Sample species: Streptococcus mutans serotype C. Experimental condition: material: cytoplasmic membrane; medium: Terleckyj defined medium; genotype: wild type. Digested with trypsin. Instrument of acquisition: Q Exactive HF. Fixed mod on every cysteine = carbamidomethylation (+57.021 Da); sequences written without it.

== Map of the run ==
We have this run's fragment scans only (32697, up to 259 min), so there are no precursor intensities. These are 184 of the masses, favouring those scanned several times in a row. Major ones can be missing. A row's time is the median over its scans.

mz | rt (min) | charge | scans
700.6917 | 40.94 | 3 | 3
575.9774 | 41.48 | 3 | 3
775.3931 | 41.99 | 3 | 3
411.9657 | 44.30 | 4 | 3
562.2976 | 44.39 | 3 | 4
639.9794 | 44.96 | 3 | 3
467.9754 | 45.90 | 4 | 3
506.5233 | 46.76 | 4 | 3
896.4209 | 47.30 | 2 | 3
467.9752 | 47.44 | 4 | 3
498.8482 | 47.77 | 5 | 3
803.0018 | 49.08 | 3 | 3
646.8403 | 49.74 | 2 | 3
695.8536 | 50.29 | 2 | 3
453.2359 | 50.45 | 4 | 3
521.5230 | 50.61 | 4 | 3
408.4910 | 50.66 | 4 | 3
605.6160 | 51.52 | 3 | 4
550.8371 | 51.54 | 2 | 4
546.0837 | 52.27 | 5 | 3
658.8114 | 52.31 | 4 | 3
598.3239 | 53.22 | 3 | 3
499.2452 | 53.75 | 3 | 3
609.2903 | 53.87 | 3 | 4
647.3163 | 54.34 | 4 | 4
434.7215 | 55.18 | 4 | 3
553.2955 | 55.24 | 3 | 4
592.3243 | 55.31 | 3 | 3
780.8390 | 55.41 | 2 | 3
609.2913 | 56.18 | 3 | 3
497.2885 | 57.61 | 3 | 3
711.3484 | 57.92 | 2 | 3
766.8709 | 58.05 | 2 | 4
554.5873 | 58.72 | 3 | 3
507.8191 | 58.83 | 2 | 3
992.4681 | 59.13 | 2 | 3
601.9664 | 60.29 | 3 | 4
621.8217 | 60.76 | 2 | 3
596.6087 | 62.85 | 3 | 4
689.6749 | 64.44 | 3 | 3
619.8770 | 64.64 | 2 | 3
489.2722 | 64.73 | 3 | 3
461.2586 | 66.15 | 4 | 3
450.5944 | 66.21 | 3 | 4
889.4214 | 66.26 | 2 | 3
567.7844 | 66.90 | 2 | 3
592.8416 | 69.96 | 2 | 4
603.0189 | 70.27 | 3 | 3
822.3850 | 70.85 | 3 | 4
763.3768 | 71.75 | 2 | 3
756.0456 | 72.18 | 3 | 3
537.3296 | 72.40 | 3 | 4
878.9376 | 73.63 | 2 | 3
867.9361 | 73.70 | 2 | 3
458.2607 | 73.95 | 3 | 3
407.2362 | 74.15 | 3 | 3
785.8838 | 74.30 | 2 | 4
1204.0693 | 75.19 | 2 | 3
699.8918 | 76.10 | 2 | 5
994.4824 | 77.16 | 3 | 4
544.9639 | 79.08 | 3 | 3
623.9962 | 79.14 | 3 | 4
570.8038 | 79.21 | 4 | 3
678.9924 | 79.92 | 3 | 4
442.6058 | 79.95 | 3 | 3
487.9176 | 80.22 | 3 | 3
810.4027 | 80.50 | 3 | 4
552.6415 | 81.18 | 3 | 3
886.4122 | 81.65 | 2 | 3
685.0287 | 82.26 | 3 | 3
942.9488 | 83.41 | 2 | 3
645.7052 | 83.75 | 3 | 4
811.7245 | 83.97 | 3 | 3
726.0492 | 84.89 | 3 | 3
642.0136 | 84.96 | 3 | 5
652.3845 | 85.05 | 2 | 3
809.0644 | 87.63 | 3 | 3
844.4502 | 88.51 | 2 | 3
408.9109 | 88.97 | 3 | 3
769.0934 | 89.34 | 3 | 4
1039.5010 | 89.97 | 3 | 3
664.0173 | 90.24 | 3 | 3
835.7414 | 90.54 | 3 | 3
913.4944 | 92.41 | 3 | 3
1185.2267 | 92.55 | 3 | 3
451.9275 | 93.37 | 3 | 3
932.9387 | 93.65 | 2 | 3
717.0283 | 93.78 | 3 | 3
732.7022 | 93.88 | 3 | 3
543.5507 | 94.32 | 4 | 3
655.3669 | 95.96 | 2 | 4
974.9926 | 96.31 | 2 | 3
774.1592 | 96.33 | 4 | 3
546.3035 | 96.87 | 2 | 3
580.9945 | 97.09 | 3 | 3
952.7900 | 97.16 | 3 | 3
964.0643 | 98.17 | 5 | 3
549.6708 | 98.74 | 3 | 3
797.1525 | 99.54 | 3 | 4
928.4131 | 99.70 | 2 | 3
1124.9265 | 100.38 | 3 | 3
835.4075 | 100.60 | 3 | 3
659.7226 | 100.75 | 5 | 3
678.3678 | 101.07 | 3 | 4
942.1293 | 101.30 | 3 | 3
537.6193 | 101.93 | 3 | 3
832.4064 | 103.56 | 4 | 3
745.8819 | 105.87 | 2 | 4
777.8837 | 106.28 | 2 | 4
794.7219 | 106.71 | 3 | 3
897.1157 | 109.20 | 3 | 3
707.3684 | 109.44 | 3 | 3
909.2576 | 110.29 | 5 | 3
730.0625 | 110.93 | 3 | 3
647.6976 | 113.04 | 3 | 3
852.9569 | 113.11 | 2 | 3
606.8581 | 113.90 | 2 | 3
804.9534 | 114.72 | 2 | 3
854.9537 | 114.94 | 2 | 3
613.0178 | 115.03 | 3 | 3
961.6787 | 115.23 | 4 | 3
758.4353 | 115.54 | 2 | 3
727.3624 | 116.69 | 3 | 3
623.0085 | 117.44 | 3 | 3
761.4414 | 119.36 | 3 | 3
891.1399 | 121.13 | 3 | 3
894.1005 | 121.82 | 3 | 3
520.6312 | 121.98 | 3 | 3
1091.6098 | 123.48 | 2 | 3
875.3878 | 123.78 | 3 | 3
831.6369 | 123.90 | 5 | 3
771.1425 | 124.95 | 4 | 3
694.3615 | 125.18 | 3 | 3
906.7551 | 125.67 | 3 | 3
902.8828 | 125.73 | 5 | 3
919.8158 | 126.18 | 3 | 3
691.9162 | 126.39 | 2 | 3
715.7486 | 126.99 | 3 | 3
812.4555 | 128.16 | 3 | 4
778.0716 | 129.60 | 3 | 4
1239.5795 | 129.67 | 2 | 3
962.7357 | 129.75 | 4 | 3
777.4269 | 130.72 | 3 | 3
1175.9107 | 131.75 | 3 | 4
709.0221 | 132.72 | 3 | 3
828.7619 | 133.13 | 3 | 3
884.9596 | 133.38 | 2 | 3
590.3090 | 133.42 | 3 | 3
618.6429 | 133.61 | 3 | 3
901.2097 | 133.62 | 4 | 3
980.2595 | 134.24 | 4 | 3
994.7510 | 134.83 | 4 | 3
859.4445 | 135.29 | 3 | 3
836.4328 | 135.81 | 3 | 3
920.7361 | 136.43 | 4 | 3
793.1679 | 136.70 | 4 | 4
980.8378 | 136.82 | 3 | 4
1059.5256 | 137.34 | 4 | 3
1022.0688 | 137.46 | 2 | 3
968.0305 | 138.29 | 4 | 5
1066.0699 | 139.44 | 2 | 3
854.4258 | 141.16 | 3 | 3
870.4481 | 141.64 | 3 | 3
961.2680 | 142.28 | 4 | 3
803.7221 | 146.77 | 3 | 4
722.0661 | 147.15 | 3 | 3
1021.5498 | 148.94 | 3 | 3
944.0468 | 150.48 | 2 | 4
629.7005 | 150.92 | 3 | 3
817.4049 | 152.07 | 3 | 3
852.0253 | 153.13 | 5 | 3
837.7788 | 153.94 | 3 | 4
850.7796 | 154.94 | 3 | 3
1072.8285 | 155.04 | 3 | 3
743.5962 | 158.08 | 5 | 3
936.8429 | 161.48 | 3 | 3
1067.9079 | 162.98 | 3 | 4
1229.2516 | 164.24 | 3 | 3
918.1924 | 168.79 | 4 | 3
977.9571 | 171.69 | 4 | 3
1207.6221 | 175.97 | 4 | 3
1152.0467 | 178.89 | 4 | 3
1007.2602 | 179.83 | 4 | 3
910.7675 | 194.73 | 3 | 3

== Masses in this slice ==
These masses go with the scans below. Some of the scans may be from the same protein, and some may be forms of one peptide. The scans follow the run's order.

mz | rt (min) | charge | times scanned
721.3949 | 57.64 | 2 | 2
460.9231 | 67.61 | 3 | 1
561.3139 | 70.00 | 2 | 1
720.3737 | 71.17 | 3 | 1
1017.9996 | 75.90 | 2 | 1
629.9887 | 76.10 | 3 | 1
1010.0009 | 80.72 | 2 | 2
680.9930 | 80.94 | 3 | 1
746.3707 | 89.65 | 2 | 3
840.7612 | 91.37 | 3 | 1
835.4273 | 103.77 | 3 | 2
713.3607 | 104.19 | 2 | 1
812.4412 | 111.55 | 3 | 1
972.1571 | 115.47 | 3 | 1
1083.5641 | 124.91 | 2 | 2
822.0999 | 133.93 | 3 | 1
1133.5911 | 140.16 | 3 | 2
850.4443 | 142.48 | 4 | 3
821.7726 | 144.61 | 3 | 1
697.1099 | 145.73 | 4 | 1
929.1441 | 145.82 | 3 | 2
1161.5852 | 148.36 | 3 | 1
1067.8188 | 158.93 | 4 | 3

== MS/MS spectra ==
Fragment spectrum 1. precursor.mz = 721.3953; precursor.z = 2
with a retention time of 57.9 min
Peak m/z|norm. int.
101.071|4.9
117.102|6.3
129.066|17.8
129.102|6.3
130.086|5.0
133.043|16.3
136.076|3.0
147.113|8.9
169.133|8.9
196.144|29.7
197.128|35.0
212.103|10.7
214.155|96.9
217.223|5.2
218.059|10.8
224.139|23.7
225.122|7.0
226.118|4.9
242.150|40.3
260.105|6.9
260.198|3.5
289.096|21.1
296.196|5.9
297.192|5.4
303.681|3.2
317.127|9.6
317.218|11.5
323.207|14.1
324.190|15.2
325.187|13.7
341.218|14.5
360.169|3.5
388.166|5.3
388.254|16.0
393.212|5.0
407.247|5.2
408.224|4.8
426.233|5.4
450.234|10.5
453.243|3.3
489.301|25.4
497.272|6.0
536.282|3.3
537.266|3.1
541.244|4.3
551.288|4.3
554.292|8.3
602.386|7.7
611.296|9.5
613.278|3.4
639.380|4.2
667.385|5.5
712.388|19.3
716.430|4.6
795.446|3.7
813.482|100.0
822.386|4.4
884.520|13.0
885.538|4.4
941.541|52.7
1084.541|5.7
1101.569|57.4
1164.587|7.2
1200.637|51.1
Likeliest peptide: QIVCGAPNITAGIK
Probability correct: 99%
Source protein: Phenylalanine--tRNA ligase beta subunit (pheT, Q8CWX2)
Peak annotations:
* 147.113 = y1
* 260.198 = y2
* 317.218 = y3
* 388.254 = y4
* 489.301 = y5
* 602.386 = y6
* 716.430 = y7
* 813.482 = y8
* 407.247 = y8²⁺
* 884.520 = y9
* 941.541 = y10
* 1101.569 = y11
* 551.288 = y11²⁺
* 1200.637 = y12
* 242.150 = b2
* 341.218 = b3
* 129.102 = y1-H2O
* 130.086 = y1-NH3
* 1084.541 = y11-NH3
* 224.139 = b2-H2O
* 225.122 = b2-NH3
* 323.207 = b3-H2O
* 324.190 = b3-NH3
* 541.244 = b5-NH3
* 611.296 = b6-H2O
* 822.386 = b8-H2O
* 1164.587 = b12-H2O
* 101.071 = a1
* 214.155 = a2
* 712.388 = precursor-H2O²⁺
* 129.066 = internal-GA
* 212.103 = internal-PN
* 218.059 = internal-CG
* 226.118 = internal-GAP
* 260.105 = internal-VC
* 289.096 = internal-CGA
* 317.127 = internal-VCG
* 325.187 = internal-PNI
* 388.166 = internal-VCGA
* 426.233 = internal-PNIT
* 497.272 = internal-PNITA
* 554.292 = internal-PNITAG
* 133.043 = imm(C(cam))

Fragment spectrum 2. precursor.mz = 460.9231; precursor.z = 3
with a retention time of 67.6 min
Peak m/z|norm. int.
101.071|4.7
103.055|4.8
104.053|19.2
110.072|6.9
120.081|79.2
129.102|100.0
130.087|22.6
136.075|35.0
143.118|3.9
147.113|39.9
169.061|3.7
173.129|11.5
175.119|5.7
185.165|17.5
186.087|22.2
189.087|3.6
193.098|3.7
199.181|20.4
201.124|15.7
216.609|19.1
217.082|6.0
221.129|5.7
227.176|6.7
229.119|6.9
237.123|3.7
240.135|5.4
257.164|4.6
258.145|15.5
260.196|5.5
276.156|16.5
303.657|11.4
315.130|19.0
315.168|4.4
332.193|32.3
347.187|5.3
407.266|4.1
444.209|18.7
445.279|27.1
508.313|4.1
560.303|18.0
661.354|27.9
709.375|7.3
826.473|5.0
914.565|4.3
Likeliest peptide: MKISLFTDIGQK
Probability correct: 90%
Source protein: protein-serine/threonine phosphatase (IGS65_005505, A0AAX1K4X2)
Peak annotations:
* 147.113 = y1
* 332.193 = y3
* 445.279 = y4
* 560.303 = y5
* 661.354 = y6
* 129.102 = y1-H2O
* 130.087 = y1-NH3
* 258.145 = y2-NH3
* 315.168 = y3-NH3
* 173.129 = internal-IS-CO
* 186.087 = internal-GQ
* 189.087 = internal-TD-CO
* 201.124 = internal-IS
* 217.082 = internal-TD
* 229.119 = internal-DI
* 101.071 = imm(Q)
* 104.053 = imm(M)
* 120.081 = imm(F)

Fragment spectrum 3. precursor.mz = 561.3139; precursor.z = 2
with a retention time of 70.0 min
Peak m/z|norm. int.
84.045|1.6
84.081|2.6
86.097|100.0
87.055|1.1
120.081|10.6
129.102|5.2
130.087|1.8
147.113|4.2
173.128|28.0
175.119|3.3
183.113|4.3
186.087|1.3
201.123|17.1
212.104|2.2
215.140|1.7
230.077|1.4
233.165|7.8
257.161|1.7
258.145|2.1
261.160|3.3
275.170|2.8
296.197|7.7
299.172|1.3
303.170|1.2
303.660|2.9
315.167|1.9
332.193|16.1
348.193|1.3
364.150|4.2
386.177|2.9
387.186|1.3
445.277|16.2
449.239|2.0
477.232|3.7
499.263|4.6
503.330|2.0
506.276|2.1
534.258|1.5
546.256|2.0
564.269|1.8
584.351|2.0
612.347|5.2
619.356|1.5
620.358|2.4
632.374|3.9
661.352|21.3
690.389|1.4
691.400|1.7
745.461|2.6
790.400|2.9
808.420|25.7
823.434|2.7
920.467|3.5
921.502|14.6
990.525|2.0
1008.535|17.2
Against scan 2, the neutral mass is about 259.13 Da lighter. Recurring here: that scan's y1, y3, y4 and y6.
Likeliest peptide: ISLFTDIGQK
Probability correct: 99%
Source protein: protein-serine/threonine phosphatase (IGS65_005505, A0AAX1K4X2)
Peak annotations:
* 147.113 = y1
* 275.170 = y2
* 332.193 = y3
* 445.277 = y4
* 661.352 = y6
* 808.420 = y7
* 921.502 = y8
* 1008.535 = y9
* 201.123 = b2
* 129.102 = y1-H2O
* 130.087 = y1-NH3
* 257.161 = y2-H2O
* 258.145 = y2-NH3
* 315.167 = y3-NH3
* 990.525 = y9-H2O
* 183.113 = b2-H2O
* 296.197 = b3-H2O
* 173.128 = a2
* 186.087 = internal-GQ
* 233.165 = internal-LF-CO
* 261.160 = internal-LF
* 299.172 = internal-IGQ
* 348.193 = internal-SLF
* 364.150 = internal-FTD
* 387.186 = internal-TDIG
* 449.239 = internal-SLFT
* 477.232 = internal-LFTD
* 84.045 = imm(Q-NH3)
* 84.081 = imm(K-NH3)
* 86.097 = imm(L/I)
* 120.081 = imm(F)

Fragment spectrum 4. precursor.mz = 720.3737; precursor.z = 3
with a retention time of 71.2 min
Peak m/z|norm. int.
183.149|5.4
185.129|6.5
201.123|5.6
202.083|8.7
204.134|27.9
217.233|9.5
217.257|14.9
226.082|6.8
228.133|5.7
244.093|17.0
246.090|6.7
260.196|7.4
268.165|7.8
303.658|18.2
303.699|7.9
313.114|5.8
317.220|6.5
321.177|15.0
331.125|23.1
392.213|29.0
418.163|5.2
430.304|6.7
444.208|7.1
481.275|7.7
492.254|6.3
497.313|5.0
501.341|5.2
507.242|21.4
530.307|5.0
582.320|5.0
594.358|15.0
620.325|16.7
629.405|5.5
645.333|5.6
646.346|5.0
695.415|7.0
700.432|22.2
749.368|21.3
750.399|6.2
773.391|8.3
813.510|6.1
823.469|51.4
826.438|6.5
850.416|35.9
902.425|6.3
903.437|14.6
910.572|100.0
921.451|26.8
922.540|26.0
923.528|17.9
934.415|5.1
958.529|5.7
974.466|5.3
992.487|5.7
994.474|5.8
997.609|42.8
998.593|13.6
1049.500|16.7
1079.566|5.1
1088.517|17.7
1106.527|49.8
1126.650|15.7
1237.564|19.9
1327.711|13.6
Likeliest peptide: ADKPVALAGVMGGAATEIDASSK
Probability correct: 99%
Source protein: Phenylalanine--tRNA ligase beta subunit (pheT, Q8CWX2)
Peak annotations:
* 321.177 = y3
* 392.213 = y4
* 507.242 = y5
* 620.325 = y6
* 749.368 = y7
* 850.416 = y8
* 921.451 = y9
* 992.487 = y10
* 1049.500 = y11
* 1106.527 = y12
* 1237.564 = y13
* 582.320 = b6
* 695.415 = b7
* 823.469 = b9
* 922.540 = b10
* 903.437 = y9-H2O
* 974.466 = y10-H2O
* 1088.517 = y12-H2O
* 646.346 = b15-H2O²⁺
* 185.129 = internal-AL
* 228.133 = internal-AGV
* 246.090 = internal-MGG
* 268.165 = internal-PVA

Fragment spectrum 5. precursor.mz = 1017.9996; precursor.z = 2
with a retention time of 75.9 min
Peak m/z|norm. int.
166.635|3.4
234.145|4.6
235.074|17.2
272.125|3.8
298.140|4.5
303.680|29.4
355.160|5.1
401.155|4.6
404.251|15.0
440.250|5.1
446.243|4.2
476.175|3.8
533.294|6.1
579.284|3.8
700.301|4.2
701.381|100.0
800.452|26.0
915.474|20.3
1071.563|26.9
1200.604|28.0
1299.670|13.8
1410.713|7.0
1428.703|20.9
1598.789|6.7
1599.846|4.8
Likeliest peptide: M[Oxidation]STTGIEVEGVDVPAEGLSK
Probability correct: 99%
Source protein: Phenylalanine--tRNA ligase beta subunit (pheT, Q8CWX2)
Peak annotations:
* 234.145 = y2
* 404.251 = y4
* 533.294 = y5
* 701.381 = y7
* 800.452 = y8
* 915.474 = y9
* 1071.563 = y11
* 1200.604 = y12
* 1299.670 = y13
* 1428.703 = y14
* 235.074 = b2
* 1410.713 = y14-H2O
* 272.125 = b3-CH4SO
* 476.175 = b5-H2O
* 298.140 = internal-PAE
* 355.160 = internal-PAEG

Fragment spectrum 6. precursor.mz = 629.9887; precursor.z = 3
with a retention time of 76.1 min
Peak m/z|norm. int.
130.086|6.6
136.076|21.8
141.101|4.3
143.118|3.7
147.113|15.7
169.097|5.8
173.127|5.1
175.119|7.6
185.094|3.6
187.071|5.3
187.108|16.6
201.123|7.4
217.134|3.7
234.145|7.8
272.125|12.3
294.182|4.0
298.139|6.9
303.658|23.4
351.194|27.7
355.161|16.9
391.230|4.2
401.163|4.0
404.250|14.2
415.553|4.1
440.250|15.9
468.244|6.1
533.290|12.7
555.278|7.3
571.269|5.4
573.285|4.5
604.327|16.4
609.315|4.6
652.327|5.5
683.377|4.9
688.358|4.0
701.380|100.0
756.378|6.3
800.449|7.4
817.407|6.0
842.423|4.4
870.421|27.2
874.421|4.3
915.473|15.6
Against scan 5, the neutral mass is about 147.04 Da lighter. The peaks in common include scan 5's y2, y4, y5, y7, y8 and y9.
Likeliest peptide: STTGIEVEGVDVPAEGLSK
Probability correct: 99%
Source protein: Phenylalanine--tRNA ligase beta subunit (pheT, Q8CWX2)
Peak annotations:
* 147.113 = y1
* 234.145 = y2
* 404.250 = y4
* 533.290 = y5
* 604.327 = y6
* 701.380 = y7
* 351.194 = y7²⁺
* 800.449 = y8
* 915.473 = y9
* 688.358 = b7
* 874.421 = b9
* 130.086 = y1-NH3
* 683.377 = y7-H2O
* 272.125 = b3-H2O
* 571.269 = b6-H2O
* 141.101 = internal-PA-CO
* 169.097 = internal-PA
* 173.127 = internal-LS-CO
* 187.071 = internal-EG
* 201.123 = internal-LS
* 298.139 = internal-PAE
* 355.161 = internal-PAEG
* 401.163 = internal-EGVD
* 468.244 = internal-PAEGL
* 555.278 = internal-PAEGLS

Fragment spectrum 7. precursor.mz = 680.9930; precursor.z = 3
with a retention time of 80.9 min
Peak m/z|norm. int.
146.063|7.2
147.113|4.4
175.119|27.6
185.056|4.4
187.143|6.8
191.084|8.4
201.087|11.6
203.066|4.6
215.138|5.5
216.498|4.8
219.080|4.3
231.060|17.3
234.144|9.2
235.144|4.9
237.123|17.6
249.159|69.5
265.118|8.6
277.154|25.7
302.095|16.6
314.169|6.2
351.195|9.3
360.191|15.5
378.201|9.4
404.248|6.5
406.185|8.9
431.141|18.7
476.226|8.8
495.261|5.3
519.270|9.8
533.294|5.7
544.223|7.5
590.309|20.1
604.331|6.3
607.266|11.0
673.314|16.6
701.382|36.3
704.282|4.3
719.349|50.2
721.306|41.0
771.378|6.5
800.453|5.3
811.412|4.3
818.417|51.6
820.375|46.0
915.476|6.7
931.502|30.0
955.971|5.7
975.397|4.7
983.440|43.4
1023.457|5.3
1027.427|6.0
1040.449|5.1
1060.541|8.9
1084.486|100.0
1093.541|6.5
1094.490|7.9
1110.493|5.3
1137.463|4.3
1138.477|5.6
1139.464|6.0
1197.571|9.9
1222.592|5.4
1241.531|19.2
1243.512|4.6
Likeliest peptide: none found

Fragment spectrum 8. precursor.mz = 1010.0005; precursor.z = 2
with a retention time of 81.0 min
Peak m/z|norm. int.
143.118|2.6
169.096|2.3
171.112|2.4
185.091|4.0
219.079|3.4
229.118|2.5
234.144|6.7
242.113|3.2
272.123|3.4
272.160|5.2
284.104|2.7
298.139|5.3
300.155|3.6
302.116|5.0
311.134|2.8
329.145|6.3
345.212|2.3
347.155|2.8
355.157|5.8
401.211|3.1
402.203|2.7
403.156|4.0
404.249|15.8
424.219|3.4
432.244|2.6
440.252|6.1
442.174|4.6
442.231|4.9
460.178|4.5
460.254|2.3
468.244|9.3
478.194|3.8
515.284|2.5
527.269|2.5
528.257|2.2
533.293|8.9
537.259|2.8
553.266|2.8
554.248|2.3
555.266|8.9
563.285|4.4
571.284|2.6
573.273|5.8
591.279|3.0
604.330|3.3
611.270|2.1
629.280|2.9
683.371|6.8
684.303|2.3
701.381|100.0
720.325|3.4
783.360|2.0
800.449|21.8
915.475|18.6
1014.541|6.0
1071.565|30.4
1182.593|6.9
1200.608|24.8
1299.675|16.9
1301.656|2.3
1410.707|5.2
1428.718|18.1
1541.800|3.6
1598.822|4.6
Against scan 5, this peptide measures about 16.00 Da lighter. The peaks in common include scan 5's y5, y7, y8, y9, y11, y12, y13 and y14. Moved by the same mass: scan 5's b2 to 219.079.
Likeliest peptide: MSTTGIEVEGVDVPAEGLSK
Probability correct: 99%
Source protein: Phenylalanine--tRNA ligase beta subunit (pheT, Q8CWX2)
Peak annotations:
* 234.144 = y2
* 404.249 = y4
* 533.293 = y5
* 604.330 = y6
* 701.381 = y7
* 800.449 = y8
* 915.475 = y9
* 1014.541 = y10
* 1071.565 = y11
* 1200.608 = y12
* 1299.675 = y13
* 1428.718 = y14
* 1541.800 = y15
* 1598.822 = y16
* 219.079 = b2
* 478.194 = b5
* 591.279 = b6
* 720.325 = b7
* 515.284 = y5-H2O
* 683.371 = y7-H2O
* 1182.593 = y12-H2O
* 1410.707 = y14-H2O
* 302.116 = b3-H2O
* 573.273 = b6-H2O
* 563.285 = a6
* 143.118 = internal-GI-CO
* 169.096 = internal-PA
* 171.112 = internal-GI
* 229.118 = internal-EV
* 272.123 = internal-GVD
* 272.160 = internal-TGI
* 298.139 = internal-PAE
* 300.155 = internal-GIE
* 347.155 = internal-STTG
* 355.157 = internal-PAEG
* 468.244 = internal-PAEGL

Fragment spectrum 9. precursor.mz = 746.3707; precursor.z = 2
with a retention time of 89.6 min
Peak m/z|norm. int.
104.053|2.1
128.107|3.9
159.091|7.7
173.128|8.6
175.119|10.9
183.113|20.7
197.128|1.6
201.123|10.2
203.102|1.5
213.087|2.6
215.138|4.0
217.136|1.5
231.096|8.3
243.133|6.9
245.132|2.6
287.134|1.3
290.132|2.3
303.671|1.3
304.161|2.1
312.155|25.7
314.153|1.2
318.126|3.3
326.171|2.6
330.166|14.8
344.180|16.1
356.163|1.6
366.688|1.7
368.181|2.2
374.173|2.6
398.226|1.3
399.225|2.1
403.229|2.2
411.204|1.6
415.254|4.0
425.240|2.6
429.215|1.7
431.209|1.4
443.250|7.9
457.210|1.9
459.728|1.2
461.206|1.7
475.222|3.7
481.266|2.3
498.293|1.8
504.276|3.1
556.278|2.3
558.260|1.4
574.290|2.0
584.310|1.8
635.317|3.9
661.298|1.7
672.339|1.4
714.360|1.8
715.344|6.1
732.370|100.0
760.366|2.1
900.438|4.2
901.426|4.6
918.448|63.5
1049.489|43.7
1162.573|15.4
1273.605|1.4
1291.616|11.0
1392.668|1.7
Likeliest peptide: VTELMWPMTVER
Probability correct: 99%
Source protein: a variant or close relative of Phenylalanine--tRNA ligase beta subunit (pheT, Q8CWX2)
Peak annotations:
* 175.119 = y1
* 304.161 = y2
* 403.229 = y3
* 504.276 = y4
* 635.317 = y5
* 732.370 = y6
* 366.688 = y6²⁺
* 918.448 = y7
* 459.728 = y7²⁺
* 1049.489 = y8
* 1162.573 = y9
* 1291.616 = y10
* 1392.668 = y11
* 201.123 = b2
* 330.166 = b3
* 443.250 = b4
* 574.290 = b5
* 760.366 = b6
* 287.134 = y2-NH3
* 714.360 = y6-H2O
* 715.344 = y6-NH3
* 900.438 = y7-H2O
* 901.426 = y7-NH3
* 1273.605 = y10-H2O
* 183.113 = b2-H2O
* 312.155 = b3-H2O
* 425.240 = b4-H2O
* 556.278 = b5-H2O
* 173.128 = a2
* 415.254 = a4
* 203.102 = internal-TE-CO
* 213.087 = internal-TE-H2O
* 215.138 = internal-EL-CO
* 217.136 = internal-LM-CO
* 231.096 = internal-TE
* 243.133 = internal-EL
* 245.132 = internal-LM
* 290.132 = internal-MW-CO
* 318.126 = internal-MW
* 326.171 = internal-TEL-H2O
* 344.180 = internal-TEL
* 356.163 = internal-ELM-H2O
* 374.173 = internal-ELM
* 429.215 = internal-PMTV
* 431.209 = internal-LMW
* 461.206 = internal-MTVE
* 475.222 = internal-TELM
* 558.260 = internal-PMTVE
* 104.053 = imm(M)
* 159.091 = imm(W)

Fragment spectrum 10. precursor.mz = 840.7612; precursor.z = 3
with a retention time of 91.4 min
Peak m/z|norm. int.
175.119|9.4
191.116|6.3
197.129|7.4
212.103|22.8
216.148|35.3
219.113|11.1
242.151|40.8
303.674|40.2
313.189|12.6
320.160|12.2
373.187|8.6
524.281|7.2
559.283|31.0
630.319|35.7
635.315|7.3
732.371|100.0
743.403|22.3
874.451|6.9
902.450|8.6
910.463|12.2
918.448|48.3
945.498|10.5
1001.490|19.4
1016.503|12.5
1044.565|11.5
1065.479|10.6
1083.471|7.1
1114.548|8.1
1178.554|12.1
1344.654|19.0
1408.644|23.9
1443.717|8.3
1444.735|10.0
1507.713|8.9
Compared with scan 9, the neutral mass is about 1028.53 Da heavier. The peaks in common include that scan's y1, y5, y6 and y7.
Likeliest peptide: AVAFTPNPSKVTELM[Oxidation]WPMTVER
Probability correct: 90%
Source protein: a variant or close relative of Phenylalanine--tRNA ligase beta subunit (pheT, Q8CWX2)
Peak annotations:
* 175.119 = y1
* 635.315 = y5
* 732.371 = y6
* 918.448 = y7
* 1065.479 = y8
* 1178.554 = y9
* 1408.644 = y11
* 1507.713 = y12
* 910.463 = y15²⁺
* 242.151 = b3
* 1001.490 = y8-CH4SO
* 1344.654 = y11-CH4SO
* 1443.717 = y12-CH4SO
* 191.116 = internal-AF-CO
* 212.103 = internal-PN
* 219.113 = internal-AF
* 320.160 = internal-AFT
* 524.281 = internal-PNPSK

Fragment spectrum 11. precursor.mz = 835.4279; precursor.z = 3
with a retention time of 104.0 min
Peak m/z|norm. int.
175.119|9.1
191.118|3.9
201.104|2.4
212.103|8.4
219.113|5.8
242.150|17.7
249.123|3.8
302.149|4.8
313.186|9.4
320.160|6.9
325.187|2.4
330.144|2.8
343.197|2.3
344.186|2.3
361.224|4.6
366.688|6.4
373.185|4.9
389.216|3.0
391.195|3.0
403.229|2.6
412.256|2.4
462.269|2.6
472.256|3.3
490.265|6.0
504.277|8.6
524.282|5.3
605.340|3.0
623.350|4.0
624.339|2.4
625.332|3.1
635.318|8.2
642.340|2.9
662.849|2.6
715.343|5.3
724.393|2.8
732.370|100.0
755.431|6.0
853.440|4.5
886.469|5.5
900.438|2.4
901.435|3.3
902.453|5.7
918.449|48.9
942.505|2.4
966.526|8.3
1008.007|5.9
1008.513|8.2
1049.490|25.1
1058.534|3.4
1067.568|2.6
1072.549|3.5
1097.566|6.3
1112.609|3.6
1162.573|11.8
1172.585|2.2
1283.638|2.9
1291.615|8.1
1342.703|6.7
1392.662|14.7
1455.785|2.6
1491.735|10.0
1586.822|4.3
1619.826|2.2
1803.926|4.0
Compared with scan 10, this peptide measures about 16.00 Da lighter. Recurring here: scan 10's b3, y1, y5, y6 and y7. Moved by the same mass, divided by the ion's charge: scan 10's y8 to 1049.490, y9 to 1162.573, y11 to 1392.662, y12 to 1491.735, y15²⁺ to 902.453.
Likeliest peptide: AVAFTPNPSKVTELMWPMTVER
Probability correct: 99%
Source protein: a variant or close relative of Phenylalanine--tRNA ligase beta subunit (pheT, Q8CWX2)
Peak annotations:
* 175.119 = y1
* 403.229 = y3
* 504.277 = y4
* 635.318 = y5
* 732.370 = y6
* 366.688 = y6²⁺
* 918.449 = y7
* 1049.490 = y8
* 1162.573 = y9
* 1291.615 = y10
* 1392.662 = y11
* 1491.735 = y12
* 1619.826 = y13
* 1803.926 = y15
* 902.453 = y15²⁺
* 1008.007 = y17²⁺
* 1058.534 = y18²⁺
* 242.150 = b3
* 389.216 = b4
* 490.265 = b5
* 1112.609 = b11
* 1342.703 = b13
* 1455.785 = b14
* 1586.822 = b15
* 715.343 = y6-NH3
* 900.438 = y7-H2O
* 472.256 = b5-H2O
* 662.849 = b13-H2O²⁺
* 361.224 = a4
* 462.269 = a5
* 191.118 = internal-AF-CO
* 212.103 = internal-PN
* 219.113 = internal-AF
* 249.123 = internal-FT
* 302.149 = internal-AFT-H2O
* 313.186 = internal-PSK
* 320.160 = internal-AFT
* 412.256 = internal-PSKV
* 524.282 = internal-PNPSK
* 623.350 = internal-PNPSKV
* 1008.513 = y17²⁺ isotope

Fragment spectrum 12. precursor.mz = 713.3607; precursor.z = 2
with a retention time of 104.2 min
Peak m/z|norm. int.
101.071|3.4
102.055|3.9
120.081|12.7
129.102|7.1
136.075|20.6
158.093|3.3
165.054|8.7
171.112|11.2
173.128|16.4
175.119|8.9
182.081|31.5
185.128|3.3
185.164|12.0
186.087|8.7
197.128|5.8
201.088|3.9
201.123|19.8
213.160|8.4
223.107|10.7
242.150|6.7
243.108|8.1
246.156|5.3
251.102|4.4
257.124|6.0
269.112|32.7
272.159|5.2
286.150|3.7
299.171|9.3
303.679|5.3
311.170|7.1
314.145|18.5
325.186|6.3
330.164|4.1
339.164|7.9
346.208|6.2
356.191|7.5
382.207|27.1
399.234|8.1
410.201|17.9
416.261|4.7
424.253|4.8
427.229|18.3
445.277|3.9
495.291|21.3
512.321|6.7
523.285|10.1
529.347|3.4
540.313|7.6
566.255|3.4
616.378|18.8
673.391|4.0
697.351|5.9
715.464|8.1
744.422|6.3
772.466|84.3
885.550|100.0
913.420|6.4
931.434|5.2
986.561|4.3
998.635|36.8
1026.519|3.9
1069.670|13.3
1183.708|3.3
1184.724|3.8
Likeliest peptide: SLAEGSGLSEIISY
Probability correct: 85%
Source protein: a variant or close relative of Phenylalanine--tRNA ligase beta subunit (pheT, Q8CWX2)
Peak annotations:
* 182.081 = y1
* 269.112 = y2
* 201.123 = b2
* 272.159 = b3
* 931.434 = b10
* 251.102 = y2-H2O
* 697.351 = b8-H2O
* 913.420 = b10-H2O
* 173.128 = a2
* 102.055 = imm(E)
* 136.075 = imm(Y)

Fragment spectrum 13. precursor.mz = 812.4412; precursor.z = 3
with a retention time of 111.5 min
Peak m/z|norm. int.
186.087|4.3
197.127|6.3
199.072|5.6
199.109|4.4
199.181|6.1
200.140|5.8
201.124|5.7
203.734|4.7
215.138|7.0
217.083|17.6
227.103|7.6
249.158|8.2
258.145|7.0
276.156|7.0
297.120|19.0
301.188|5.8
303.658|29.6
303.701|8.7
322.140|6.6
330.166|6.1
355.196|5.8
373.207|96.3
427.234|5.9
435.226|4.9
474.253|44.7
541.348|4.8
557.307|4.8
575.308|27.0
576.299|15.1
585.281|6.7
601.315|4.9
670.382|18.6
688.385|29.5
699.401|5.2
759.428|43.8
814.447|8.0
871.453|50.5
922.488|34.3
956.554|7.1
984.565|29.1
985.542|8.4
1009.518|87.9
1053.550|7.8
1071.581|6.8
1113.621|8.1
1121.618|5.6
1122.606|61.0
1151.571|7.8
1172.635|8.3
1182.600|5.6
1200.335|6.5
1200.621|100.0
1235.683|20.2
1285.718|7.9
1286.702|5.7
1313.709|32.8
Likeliest peptide: IRSLAEGSGLSEIISYALTTPEK
Probability correct: 99%
Source protein: a variant or close relative of Phenylalanine--tRNA ligase beta subunit (pheT, Q8CWX2)
Peak annotations:
* 276.156 = y2
* 373.207 = y3
* 474.253 = y4
* 575.308 = y5
* 688.385 = y6
* 759.428 = y7
* 922.488 = y8
* 1009.518 = y9
* 1122.606 = y10
* 1235.683 = y11
* 541.348 = b5
* 670.382 = b6
* 814.447 = b8
* 871.453 = b9
* 984.565 = b10
* 1071.581 = b11
* 1200.621 = b12
* 1313.709 = b13
* 258.145 = y2-H2O
* 355.196 = y3-H2O
* 427.234 = b9-H2O²⁺
* 1053.550 = b11-H2O
* 1182.600 = b12-H2O
* 956.554 = a10
* 1172.635 = a12
* 1285.718 = a13
* 197.127 = internal-LT-H2O
* 199.072 = internal-SE-H2O
* 199.109 = internal-TP
* 201.124 = internal-SL
* 215.138 = internal-LT
* 217.083 = internal-SE
* 227.103 = internal-PE
* 322.140 = internal-SYA
* 330.166 = internal-LSE
* 435.226 = internal-ISYA

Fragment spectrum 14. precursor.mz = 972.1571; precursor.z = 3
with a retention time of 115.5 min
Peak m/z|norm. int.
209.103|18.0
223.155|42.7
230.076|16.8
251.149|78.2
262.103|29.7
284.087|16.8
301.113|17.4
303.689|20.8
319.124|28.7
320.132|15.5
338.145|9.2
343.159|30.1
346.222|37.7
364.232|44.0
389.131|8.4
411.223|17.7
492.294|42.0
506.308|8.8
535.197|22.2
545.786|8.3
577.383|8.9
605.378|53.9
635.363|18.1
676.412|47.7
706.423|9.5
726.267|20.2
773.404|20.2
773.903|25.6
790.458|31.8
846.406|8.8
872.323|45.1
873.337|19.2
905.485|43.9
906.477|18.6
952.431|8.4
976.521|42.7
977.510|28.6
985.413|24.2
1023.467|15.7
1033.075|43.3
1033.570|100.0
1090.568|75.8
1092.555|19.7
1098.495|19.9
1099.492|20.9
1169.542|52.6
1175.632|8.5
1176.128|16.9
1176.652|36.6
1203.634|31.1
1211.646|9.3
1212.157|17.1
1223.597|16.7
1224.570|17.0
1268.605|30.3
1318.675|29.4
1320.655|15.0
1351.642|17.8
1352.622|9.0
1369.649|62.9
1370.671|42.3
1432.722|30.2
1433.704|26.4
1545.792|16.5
Likeliest peptide: HLIQLANDAGGLDNITVALIHAESEGDQ
Probability correct: 99%
Source protein: protein-serine/threonine phosphatase (IGS65_005505, A0AAX1K4X2)
Peak annotations:
* 262.103 = y2
* 319.124 = y3
* 535.197 = y5
* 872.323 = y8
* 985.413 = y9
* 1098.495 = y10
* 1169.542 = y11
* 1268.605 = y12
* 1369.649 = y13
* 251.149 = b2
* 364.232 = b3
* 492.294 = b4
* 605.378 = b5
* 676.412 = b6
* 790.458 = b7
* 905.485 = b8
* 976.521 = b9
* 1090.568 = b11
* 545.786 = b11²⁺
* 1203.634 = b12
* 1318.675 = b13
* 1432.722 = b14
* 1545.792 = b15
* 773.404 = b15²⁺
* 301.113 = y3-H2O
* 1351.642 = y13-H2O
* 1352.622 = y13-NH3
* 346.222 = b3-H2O
* 223.155 = a2
* 577.383 = a5
* 209.103 = internal-HA
* 230.076 = internal-ND
* 320.132 = internal-HAE-H2O
* 338.145 = internal-HAE
* 343.159 = internal-LDN
* 389.131 = internal-SEGD
* 773.903 = b15²⁺ isotope
* 1099.492 = y10 isotope

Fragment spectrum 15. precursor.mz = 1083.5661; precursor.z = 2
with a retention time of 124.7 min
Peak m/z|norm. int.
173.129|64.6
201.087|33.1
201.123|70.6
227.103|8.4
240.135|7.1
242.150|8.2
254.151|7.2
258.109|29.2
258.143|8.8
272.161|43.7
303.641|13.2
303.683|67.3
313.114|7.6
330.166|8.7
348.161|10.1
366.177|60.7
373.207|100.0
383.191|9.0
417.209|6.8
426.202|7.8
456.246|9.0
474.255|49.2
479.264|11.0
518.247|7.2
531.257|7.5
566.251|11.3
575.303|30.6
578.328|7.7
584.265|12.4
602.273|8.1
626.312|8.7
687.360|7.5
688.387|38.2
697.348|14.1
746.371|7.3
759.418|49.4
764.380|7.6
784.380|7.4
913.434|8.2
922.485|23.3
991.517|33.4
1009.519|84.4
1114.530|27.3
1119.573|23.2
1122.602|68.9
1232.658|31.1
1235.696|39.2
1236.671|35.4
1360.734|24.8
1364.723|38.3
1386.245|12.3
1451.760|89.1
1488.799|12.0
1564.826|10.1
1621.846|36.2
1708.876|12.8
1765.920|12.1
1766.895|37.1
Compared with scan 13, the neutral mass is about 269.18 Da lighter. Recurring here: that scan's y4, y5, y6, y7, y8, y9, y10 and y11. Moved by the same mass: that scan's b5 to 272.161 (b3 here), b9 to 602.273 (b7 here).
Likeliest peptide: SLAEGSGLSEIISYALTTPEK
Probability correct: 99%
Source protein: a variant or close relative of Phenylalanine--tRNA ligase beta subunit (pheT, Q8CWX2)
Peak annotations:
* 373.207 = y3
* 474.255 = y4
* 575.303 = y5
* 688.387 = y6
* 759.418 = y7
* 922.485 = y8
* 1009.519 = y9
* 1122.602 = y10
* 1235.696 = y11
* 1364.723 = y12
* 1451.760 = y13
* 1564.826 = y14
* 1765.920 = y17
* 201.123 = b2
* 272.161 = b3
* 602.273 = b7
* 258.143 = y2-H2O
* 456.246 = y4-H2O
* 991.517 = y9-H2O
* 254.151 = b3-H2O
* 383.191 = b4-H2O
* 584.265 = b7-H2O
* 697.348 = b8-H2O
* 784.380 = b9-H2O
* 913.434 = b10-H2O
* 173.129 = a2
* 201.087 = internal-AE
* 227.103 = internal-PE
* 258.109 = internal-AEG
* 330.166 = internal-LSE

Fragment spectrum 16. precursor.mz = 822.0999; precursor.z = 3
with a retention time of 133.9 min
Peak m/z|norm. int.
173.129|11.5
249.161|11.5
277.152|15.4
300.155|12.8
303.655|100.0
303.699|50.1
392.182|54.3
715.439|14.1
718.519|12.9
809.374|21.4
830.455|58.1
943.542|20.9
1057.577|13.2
Likeliest peptide: LYDIPETYVAELNLN[Deamidated]ALEAALK
Probability correct: 90%
Source protein: a variant or close relative of Phenylalanine--tRNA ligase beta subunit (pheT, Q8CWX2)
Peak annotations:
* 715.439 = y7
* 830.455 = y8
* 943.542 = y9
* 1057.577 = y10
* 277.152 = b2
* 392.182 = b3
* 249.161 = a2
* 300.155 = internal-VAE

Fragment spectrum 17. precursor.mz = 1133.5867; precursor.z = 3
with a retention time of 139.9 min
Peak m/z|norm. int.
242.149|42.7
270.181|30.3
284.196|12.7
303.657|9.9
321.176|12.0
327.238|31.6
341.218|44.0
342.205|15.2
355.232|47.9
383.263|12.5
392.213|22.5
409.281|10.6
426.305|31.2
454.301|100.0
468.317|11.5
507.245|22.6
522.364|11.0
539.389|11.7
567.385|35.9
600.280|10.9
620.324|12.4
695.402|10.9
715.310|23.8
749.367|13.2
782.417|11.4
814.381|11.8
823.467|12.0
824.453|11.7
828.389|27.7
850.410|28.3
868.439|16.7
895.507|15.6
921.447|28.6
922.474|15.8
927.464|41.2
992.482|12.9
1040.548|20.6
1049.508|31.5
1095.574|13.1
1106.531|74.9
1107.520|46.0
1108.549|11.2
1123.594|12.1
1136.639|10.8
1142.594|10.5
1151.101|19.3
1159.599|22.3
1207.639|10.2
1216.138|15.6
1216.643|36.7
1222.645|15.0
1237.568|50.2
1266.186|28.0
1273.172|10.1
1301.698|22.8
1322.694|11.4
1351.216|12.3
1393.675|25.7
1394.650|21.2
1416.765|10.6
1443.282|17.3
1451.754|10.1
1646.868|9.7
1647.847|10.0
Compared with scan 4, this peptide measures about 1239.64 Da heavier. Shared peaks include scan 4's y6, y7, y8, y9, y10, y11, y12 and y13.
Likeliest peptide: DLIEEDLVITVADKPVALAGVMGGAATEIDASSK
Probability correct: 99%
Source protein: Phenylalanine--tRNA ligase beta subunit (pheT, Q8CWX2)
Peak annotations:
* 321.176 = y3
* 392.213 = y4
* 507.245 = y5
* 620.324 = y6
* 749.367 = y7
* 850.410 = y8
* 921.447 = y9
* 992.482 = y10
* 1049.508 = y11
* 1106.531 = y12
* 1237.568 = y13
* 1393.675 = y15
* 342.205 = b3
* 600.280 = b5
* 715.310 = b6
* 828.389 = b7
* 927.464 = b8
* 1040.548 = b9
* 1123.594 = b10-H2O
* 1222.645 = b11-H2O
* 1266.186 = b26-H2O²⁺
* 242.149 = internal-LAG
* 284.196 = internal-VAL
* 341.218 = internal-LAGV
* 355.232 = internal-VALA

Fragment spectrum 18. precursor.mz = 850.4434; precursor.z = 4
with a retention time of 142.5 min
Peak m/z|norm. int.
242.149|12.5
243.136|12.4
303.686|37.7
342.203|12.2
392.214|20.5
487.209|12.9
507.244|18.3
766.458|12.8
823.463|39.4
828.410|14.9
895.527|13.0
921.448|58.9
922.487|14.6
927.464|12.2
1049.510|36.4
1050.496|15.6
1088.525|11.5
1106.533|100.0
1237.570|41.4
The same neutral mass as scan 17, at another charge, but 3 min later. Shared peaks include scan 17's b3, b8, y4, y5, y9, y11, y12 and y13.
Likeliest peptide: DLIEEDLVITVADKPVALAGVMGGAATEIDASSK
Probability correct: 90%
Source protein: Phenylalanine--tRNA ligase beta subunit (pheT, Q8CWX2)
Peak annotations:
* 392.214 = y4
* 507.244 = y5
* 921.448 = y9
* 1049.510 = y11
* 1106.533 = y12
* 1237.570 = y13
* 342.203 = b3
* 828.410 = b7
* 927.464 = b8
* 1088.525 = y12-H2O
* 242.149 = internal-LAG
* 243.136 = internal-IE

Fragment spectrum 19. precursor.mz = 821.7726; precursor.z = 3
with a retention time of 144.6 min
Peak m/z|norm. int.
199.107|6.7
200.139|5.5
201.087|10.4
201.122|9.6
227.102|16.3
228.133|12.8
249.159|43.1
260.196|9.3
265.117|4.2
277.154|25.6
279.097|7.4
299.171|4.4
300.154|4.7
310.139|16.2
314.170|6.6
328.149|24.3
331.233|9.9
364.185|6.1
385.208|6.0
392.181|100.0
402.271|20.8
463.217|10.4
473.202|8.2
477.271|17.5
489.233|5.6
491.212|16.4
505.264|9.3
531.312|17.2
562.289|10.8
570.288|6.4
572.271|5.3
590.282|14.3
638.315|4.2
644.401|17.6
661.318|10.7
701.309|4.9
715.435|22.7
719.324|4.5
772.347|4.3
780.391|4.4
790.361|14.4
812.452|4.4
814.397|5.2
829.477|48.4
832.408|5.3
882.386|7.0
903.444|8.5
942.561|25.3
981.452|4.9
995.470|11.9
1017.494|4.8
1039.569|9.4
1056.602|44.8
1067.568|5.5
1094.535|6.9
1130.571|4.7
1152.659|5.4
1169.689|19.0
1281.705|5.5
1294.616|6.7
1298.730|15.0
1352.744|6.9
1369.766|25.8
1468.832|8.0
Compared with scan 16, the neutral mass is about 0.98 Da lighter. Shared peaks include that scan's b2, b3 and y7. Moved by the same mass: scan 16's y8 to 829.477, y9 to 942.561, y10 to 1056.602.
Likeliest peptide: LYDIPETYVAELNLNALEAALK
Probability correct: 99%
Source protein: a variant or close relative of Phenylalanine--tRNA ligase beta subunit (pheT, Q8CWX2)
Peak annotations:
* 260.196 = y2
* 331.233 = y3
* 402.271 = y4
* 531.312 = y5
* 644.401 = y6
* 715.435 = y7
* 829.477 = y8
* 942.561 = y9
* 1056.602 = y10
* 1169.689 = y11
* 1298.730 = y12
* 1369.766 = y13
* 1468.832 = y14
* 277.154 = b2
* 392.181 = b3
* 505.264 = b4
* 832.408 = b7
* 995.470 = b8
* 1094.535 = b9
* 1294.616 = b11
* 812.452 = y8-NH3
* 1039.569 = y10-NH3
* 1152.659 = y11-NH3
* 1281.705 = y12-NH3
* 1352.744 = y13-NH3
* 814.397 = b7-H2O
* 249.159 = a2
* 364.185 = a3
* 477.271 = a4
* 199.107 = internal-PE-CO
* 200.139 = internal-LN-CO
* 201.087 = internal-AE
* 227.102 = internal-PE
* 228.133 = internal-LN
* 265.117 = internal-TY
* 279.097 = internal-YD
* 299.171 = internal-LNA
* 300.154 = internal-VAE
* 310.139 = internal-PET-H2O
* 314.170 = internal-AEL
* 328.149 = internal-PET
* 385.208 = internal-ALEA
* 463.217 = internal-YVAE
* 489.233 = internal-YDIP
* 491.212 = internal-PETY
* 590.282 = internal-PETYV
* 661.318 = internal-PETYVA

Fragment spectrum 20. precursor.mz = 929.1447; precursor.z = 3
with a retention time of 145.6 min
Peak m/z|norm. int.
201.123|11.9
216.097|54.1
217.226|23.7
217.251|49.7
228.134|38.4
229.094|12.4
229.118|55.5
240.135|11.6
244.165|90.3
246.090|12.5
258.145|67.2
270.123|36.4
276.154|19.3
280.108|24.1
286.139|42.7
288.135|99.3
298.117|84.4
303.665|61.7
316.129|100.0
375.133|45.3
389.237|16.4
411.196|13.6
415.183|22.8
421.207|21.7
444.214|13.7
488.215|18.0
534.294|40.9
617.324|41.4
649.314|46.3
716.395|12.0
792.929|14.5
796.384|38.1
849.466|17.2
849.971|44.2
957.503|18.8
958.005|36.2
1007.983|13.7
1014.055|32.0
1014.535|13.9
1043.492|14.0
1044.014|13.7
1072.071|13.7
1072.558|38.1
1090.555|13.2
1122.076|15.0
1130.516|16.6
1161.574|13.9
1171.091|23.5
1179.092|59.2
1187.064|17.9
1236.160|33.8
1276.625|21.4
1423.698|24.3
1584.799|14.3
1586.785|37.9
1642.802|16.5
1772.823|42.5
Likeliest peptide: EWINTDLTDLGQIRDWLVNNIEK
Probability correct: 99%
Source protein: protein-serine/threonine phosphatase (IGS65_005505, A0AAX1K4X2)
Peak annotations:
* 276.154 = y2
* 389.237 = y3
* 617.324 = y5
* 716.395 = y6
* 792.929 = y13²⁺
* 849.466 = y14²⁺
* 957.503 = y16²⁺
* 1014.055 = y17²⁺
* 1122.076 = y19²⁺
* 1179.092 = y20²⁺
* 316.129 = b2
* 258.145 = y2-H2O
* 298.117 = b2-H2O
* 411.196 = b3-H2O
* 288.135 = a2
* 286.139 = internal-DLG
* 958.005 = y16²⁺ isotope

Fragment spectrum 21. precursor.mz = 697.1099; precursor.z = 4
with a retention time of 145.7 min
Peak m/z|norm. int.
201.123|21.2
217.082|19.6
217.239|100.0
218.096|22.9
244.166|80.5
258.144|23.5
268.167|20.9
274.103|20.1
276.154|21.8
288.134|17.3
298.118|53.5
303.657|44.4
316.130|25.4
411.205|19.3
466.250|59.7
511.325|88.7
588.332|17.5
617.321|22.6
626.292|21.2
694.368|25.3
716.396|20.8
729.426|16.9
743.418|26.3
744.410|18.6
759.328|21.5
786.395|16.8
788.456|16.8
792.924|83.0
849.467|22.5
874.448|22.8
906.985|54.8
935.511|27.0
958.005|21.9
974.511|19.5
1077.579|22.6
The same neutral mass as scan 20, in a different charge state and at about the same time. Shared peaks include that scan's b2, y2, y5, y6, y13²⁺ and y14²⁺.
Likeliest peptide: EWINTDLTDLGQIRDWLVNNIEK
Probability correct: 90%
Source protein: protein-serine/threonine phosphatase (IGS65_005505, A0AAX1K4X2)
Peak annotations:
* 276.154 = y2
* 617.321 = y5
* 716.396 = y6
* 792.924 = y13²⁺
* 849.467 = y14²⁺
* 906.985 = y15²⁺
* 786.395 = y20³⁺
* 316.130 = b2
* 759.328 = b6
* 258.144 = y2-H2O
* 298.118 = b2-H2O
* 411.205 = b3-H2O
* 626.292 = b5-H2O
* 288.134 = a2

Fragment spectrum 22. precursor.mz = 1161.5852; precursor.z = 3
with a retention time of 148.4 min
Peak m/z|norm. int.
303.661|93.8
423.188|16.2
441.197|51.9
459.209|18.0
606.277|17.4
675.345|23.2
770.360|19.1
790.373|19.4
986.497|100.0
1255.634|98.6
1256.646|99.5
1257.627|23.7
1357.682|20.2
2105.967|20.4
Likeliest peptide: EIDTFAFALTGLVTEKDFQTPATPVDFFYAK
Probability correct: 60%
Source protein: a variant or close relative of Phenylalanine--tRNA ligase beta subunit (pheT, Q8CWX2), if the peptide is right
Peak annotations:
* 675.345 = y5
* 790.373 = y6
* 986.497 = y8
* 1255.634 = y11
* 459.209 = b4
* 606.277 = b5
* 441.197 = b4-H2O
* 1256.646 = y11 isotope

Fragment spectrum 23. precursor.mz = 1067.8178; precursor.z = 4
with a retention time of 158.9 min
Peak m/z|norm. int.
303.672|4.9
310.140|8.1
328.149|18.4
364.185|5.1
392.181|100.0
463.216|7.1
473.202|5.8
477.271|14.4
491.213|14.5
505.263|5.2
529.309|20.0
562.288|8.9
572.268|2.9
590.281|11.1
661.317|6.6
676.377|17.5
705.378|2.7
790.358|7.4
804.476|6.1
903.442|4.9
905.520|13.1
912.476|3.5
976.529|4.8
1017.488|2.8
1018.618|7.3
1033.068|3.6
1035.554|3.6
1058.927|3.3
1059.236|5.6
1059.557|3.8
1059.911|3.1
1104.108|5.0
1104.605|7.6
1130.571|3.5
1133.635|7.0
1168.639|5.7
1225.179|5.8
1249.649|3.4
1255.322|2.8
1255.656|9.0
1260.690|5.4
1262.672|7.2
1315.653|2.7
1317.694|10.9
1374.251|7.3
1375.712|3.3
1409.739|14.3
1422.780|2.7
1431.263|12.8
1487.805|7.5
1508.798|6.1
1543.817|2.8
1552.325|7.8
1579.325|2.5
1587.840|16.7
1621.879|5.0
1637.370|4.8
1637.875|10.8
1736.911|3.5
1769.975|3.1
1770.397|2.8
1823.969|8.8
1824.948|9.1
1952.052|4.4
Likeliest peptide: LYDIPETYVAELNLNALEAALKSDLVFEDITKFPAVSR
Probability correct: 99%
Source protein: a variant or close relative of Phenylalanine--tRNA ligase beta subunit (pheT, Q8CWX2)
Peak annotations:
* 529.309 = y5
* 676.377 = y6
* 804.476 = y7
* 905.520 = y8
* 1018.618 = y9
* 1133.635 = y10
* 1262.672 = y11
* 1409.739 = y12
* 705.378 = y12²⁺
* 1508.798 = y13
* 1621.879 = y14
* 1736.911 = y15
* 1823.969 = y16
* 912.476 = y16²⁺
* 1952.052 = y17
* 976.529 = y17²⁺
* 1033.068 = y18²⁺
* 1104.108 = y20²⁺
* 1168.639 = y21²⁺
* 1225.179 = y22²⁺
* 1260.690 = y23²⁺
* 1317.694 = y24²⁺
* 1374.251 = y25²⁺
* 1431.263 = y26²⁺
* 1487.805 = y27²⁺
* 1552.325 = y28²⁺
* 1587.840 = y29²⁺
* 1058.927 = y29³⁺
* 1637.370 = y30²⁺
* 1255.322 = y34³⁺
* 392.181 = b3
* 505.263 = b4
* 1422.780 = y26-NH3²⁺
* 1543.817 = y28-NH3²⁺
* 1579.325 = y29-NH3²⁺
* 1824.948 = y33-H2O²⁺
* 1315.653 = b24-NH3²⁺
* 364.185 = a3
* 477.271 = a4
* 310.140 = internal-PET-H2O
* 328.149 = internal-PET
* 463.216 = internal-YVAE
* 491.213 = internal-PETY
* 590.281 = internal-PETYV
* 661.317 = internal-PETYVA
* 1104.605 = y20²⁺ isotope
* 1255.656 = y34³⁺ isotope
* 1637.875 = y30²⁺ isotope

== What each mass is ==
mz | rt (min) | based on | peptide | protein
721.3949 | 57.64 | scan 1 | QIVCGAPNITAGIK | pheT
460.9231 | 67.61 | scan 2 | MKISLFTDIGQK | protein-serine/threonine phosphatase (A0AAX1K4X2)
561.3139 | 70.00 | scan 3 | ISLFTDIGQK | protein-serine/threonine phosphatase (A0AAX1K4X2)
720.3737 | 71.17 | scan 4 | ADKPVALAGVMGGAATEIDASSK | pheT
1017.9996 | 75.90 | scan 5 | M[Oxidation]STTGIEVEGVDVPAEGLSK | pheT
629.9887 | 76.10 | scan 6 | STTGIEVEGVDVPAEGLSK | pheT
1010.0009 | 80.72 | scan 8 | MSTTGIEVEGVDVPAEGLSK | pheT
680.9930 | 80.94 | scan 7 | unlabelled | -
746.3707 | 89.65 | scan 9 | VTELMWPMTVER | a variant or close relative of pheT
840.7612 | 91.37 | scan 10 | AVAFTPNPSKVTELM[Oxidation]WPMTVER | a variant or close relative of pheT
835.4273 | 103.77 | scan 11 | AVAFTPNPSKVTELMWPMTVER | a variant or close relative of pheT
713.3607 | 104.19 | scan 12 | SLAEGSGLSEIISY | a variant or close relative of pheT
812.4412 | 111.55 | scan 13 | IRSLAEGSGLSEIISYALTTPEK | a variant or close relative of pheT
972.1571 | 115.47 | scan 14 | HLIQLANDAGGLDNITVALIHAESEGDQ | protein-serine/threonine phosphatase (A0AAX1K4X2)
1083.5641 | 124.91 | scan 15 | SLAEGSGLSEIISYALTTPEK | a variant or close relative of pheT
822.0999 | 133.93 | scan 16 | LYDIPETYVAELNLN[Deamidated]ALEAALK | a variant or close relative of pheT
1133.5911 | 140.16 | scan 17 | DLIEEDLVITVADKPVALAGVMGGAATEIDASSK | pheT
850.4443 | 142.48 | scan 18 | DLIEEDLVITVADKPVALAGVMGGAATEIDASSK | pheT
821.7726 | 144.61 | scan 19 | LYDIPETYVAELNLNALEAALK | a variant or close relative of pheT
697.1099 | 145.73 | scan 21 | EWINTDLTDLGQIRDWLVNNIEK | protein-serine/threonine phosphatase (A0AAX1K4X2)
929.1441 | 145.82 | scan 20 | EWINTDLTDLGQIRDWLVNNIEK | protein-serine/threonine phosphatase (A0AAX1K4X2)
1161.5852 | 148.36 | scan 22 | EIDTFAFALTGLVTEKDFQTPATPVDFFYAK (uncertain) | a variant or close relative of pheT, if the peptide is right
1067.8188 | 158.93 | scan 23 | LYDIPETYVAELNLNALEAALKSDLVFEDITKFPAVSR | a variant or close relative of pheT

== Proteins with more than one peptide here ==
- Scans 1, 4, 5, 6, 8, 9, 10, 11, 12, 13, 15, 16, 17, 18, 19 and 23: 12 peptides of Phenylalanine--tRNA ligase beta subunit (pheT, Q8CWX2) or of its close relatives. Scan 22 may belong here too.
- Scans 2, 3, 14, 20 and 21: 4 peptides of protein-serine/threonine phosphatase (IGS65_005505, A0AAX1K4X2). These scans cover residues 1-12, 58-80 and 220-247 of its 247 residues.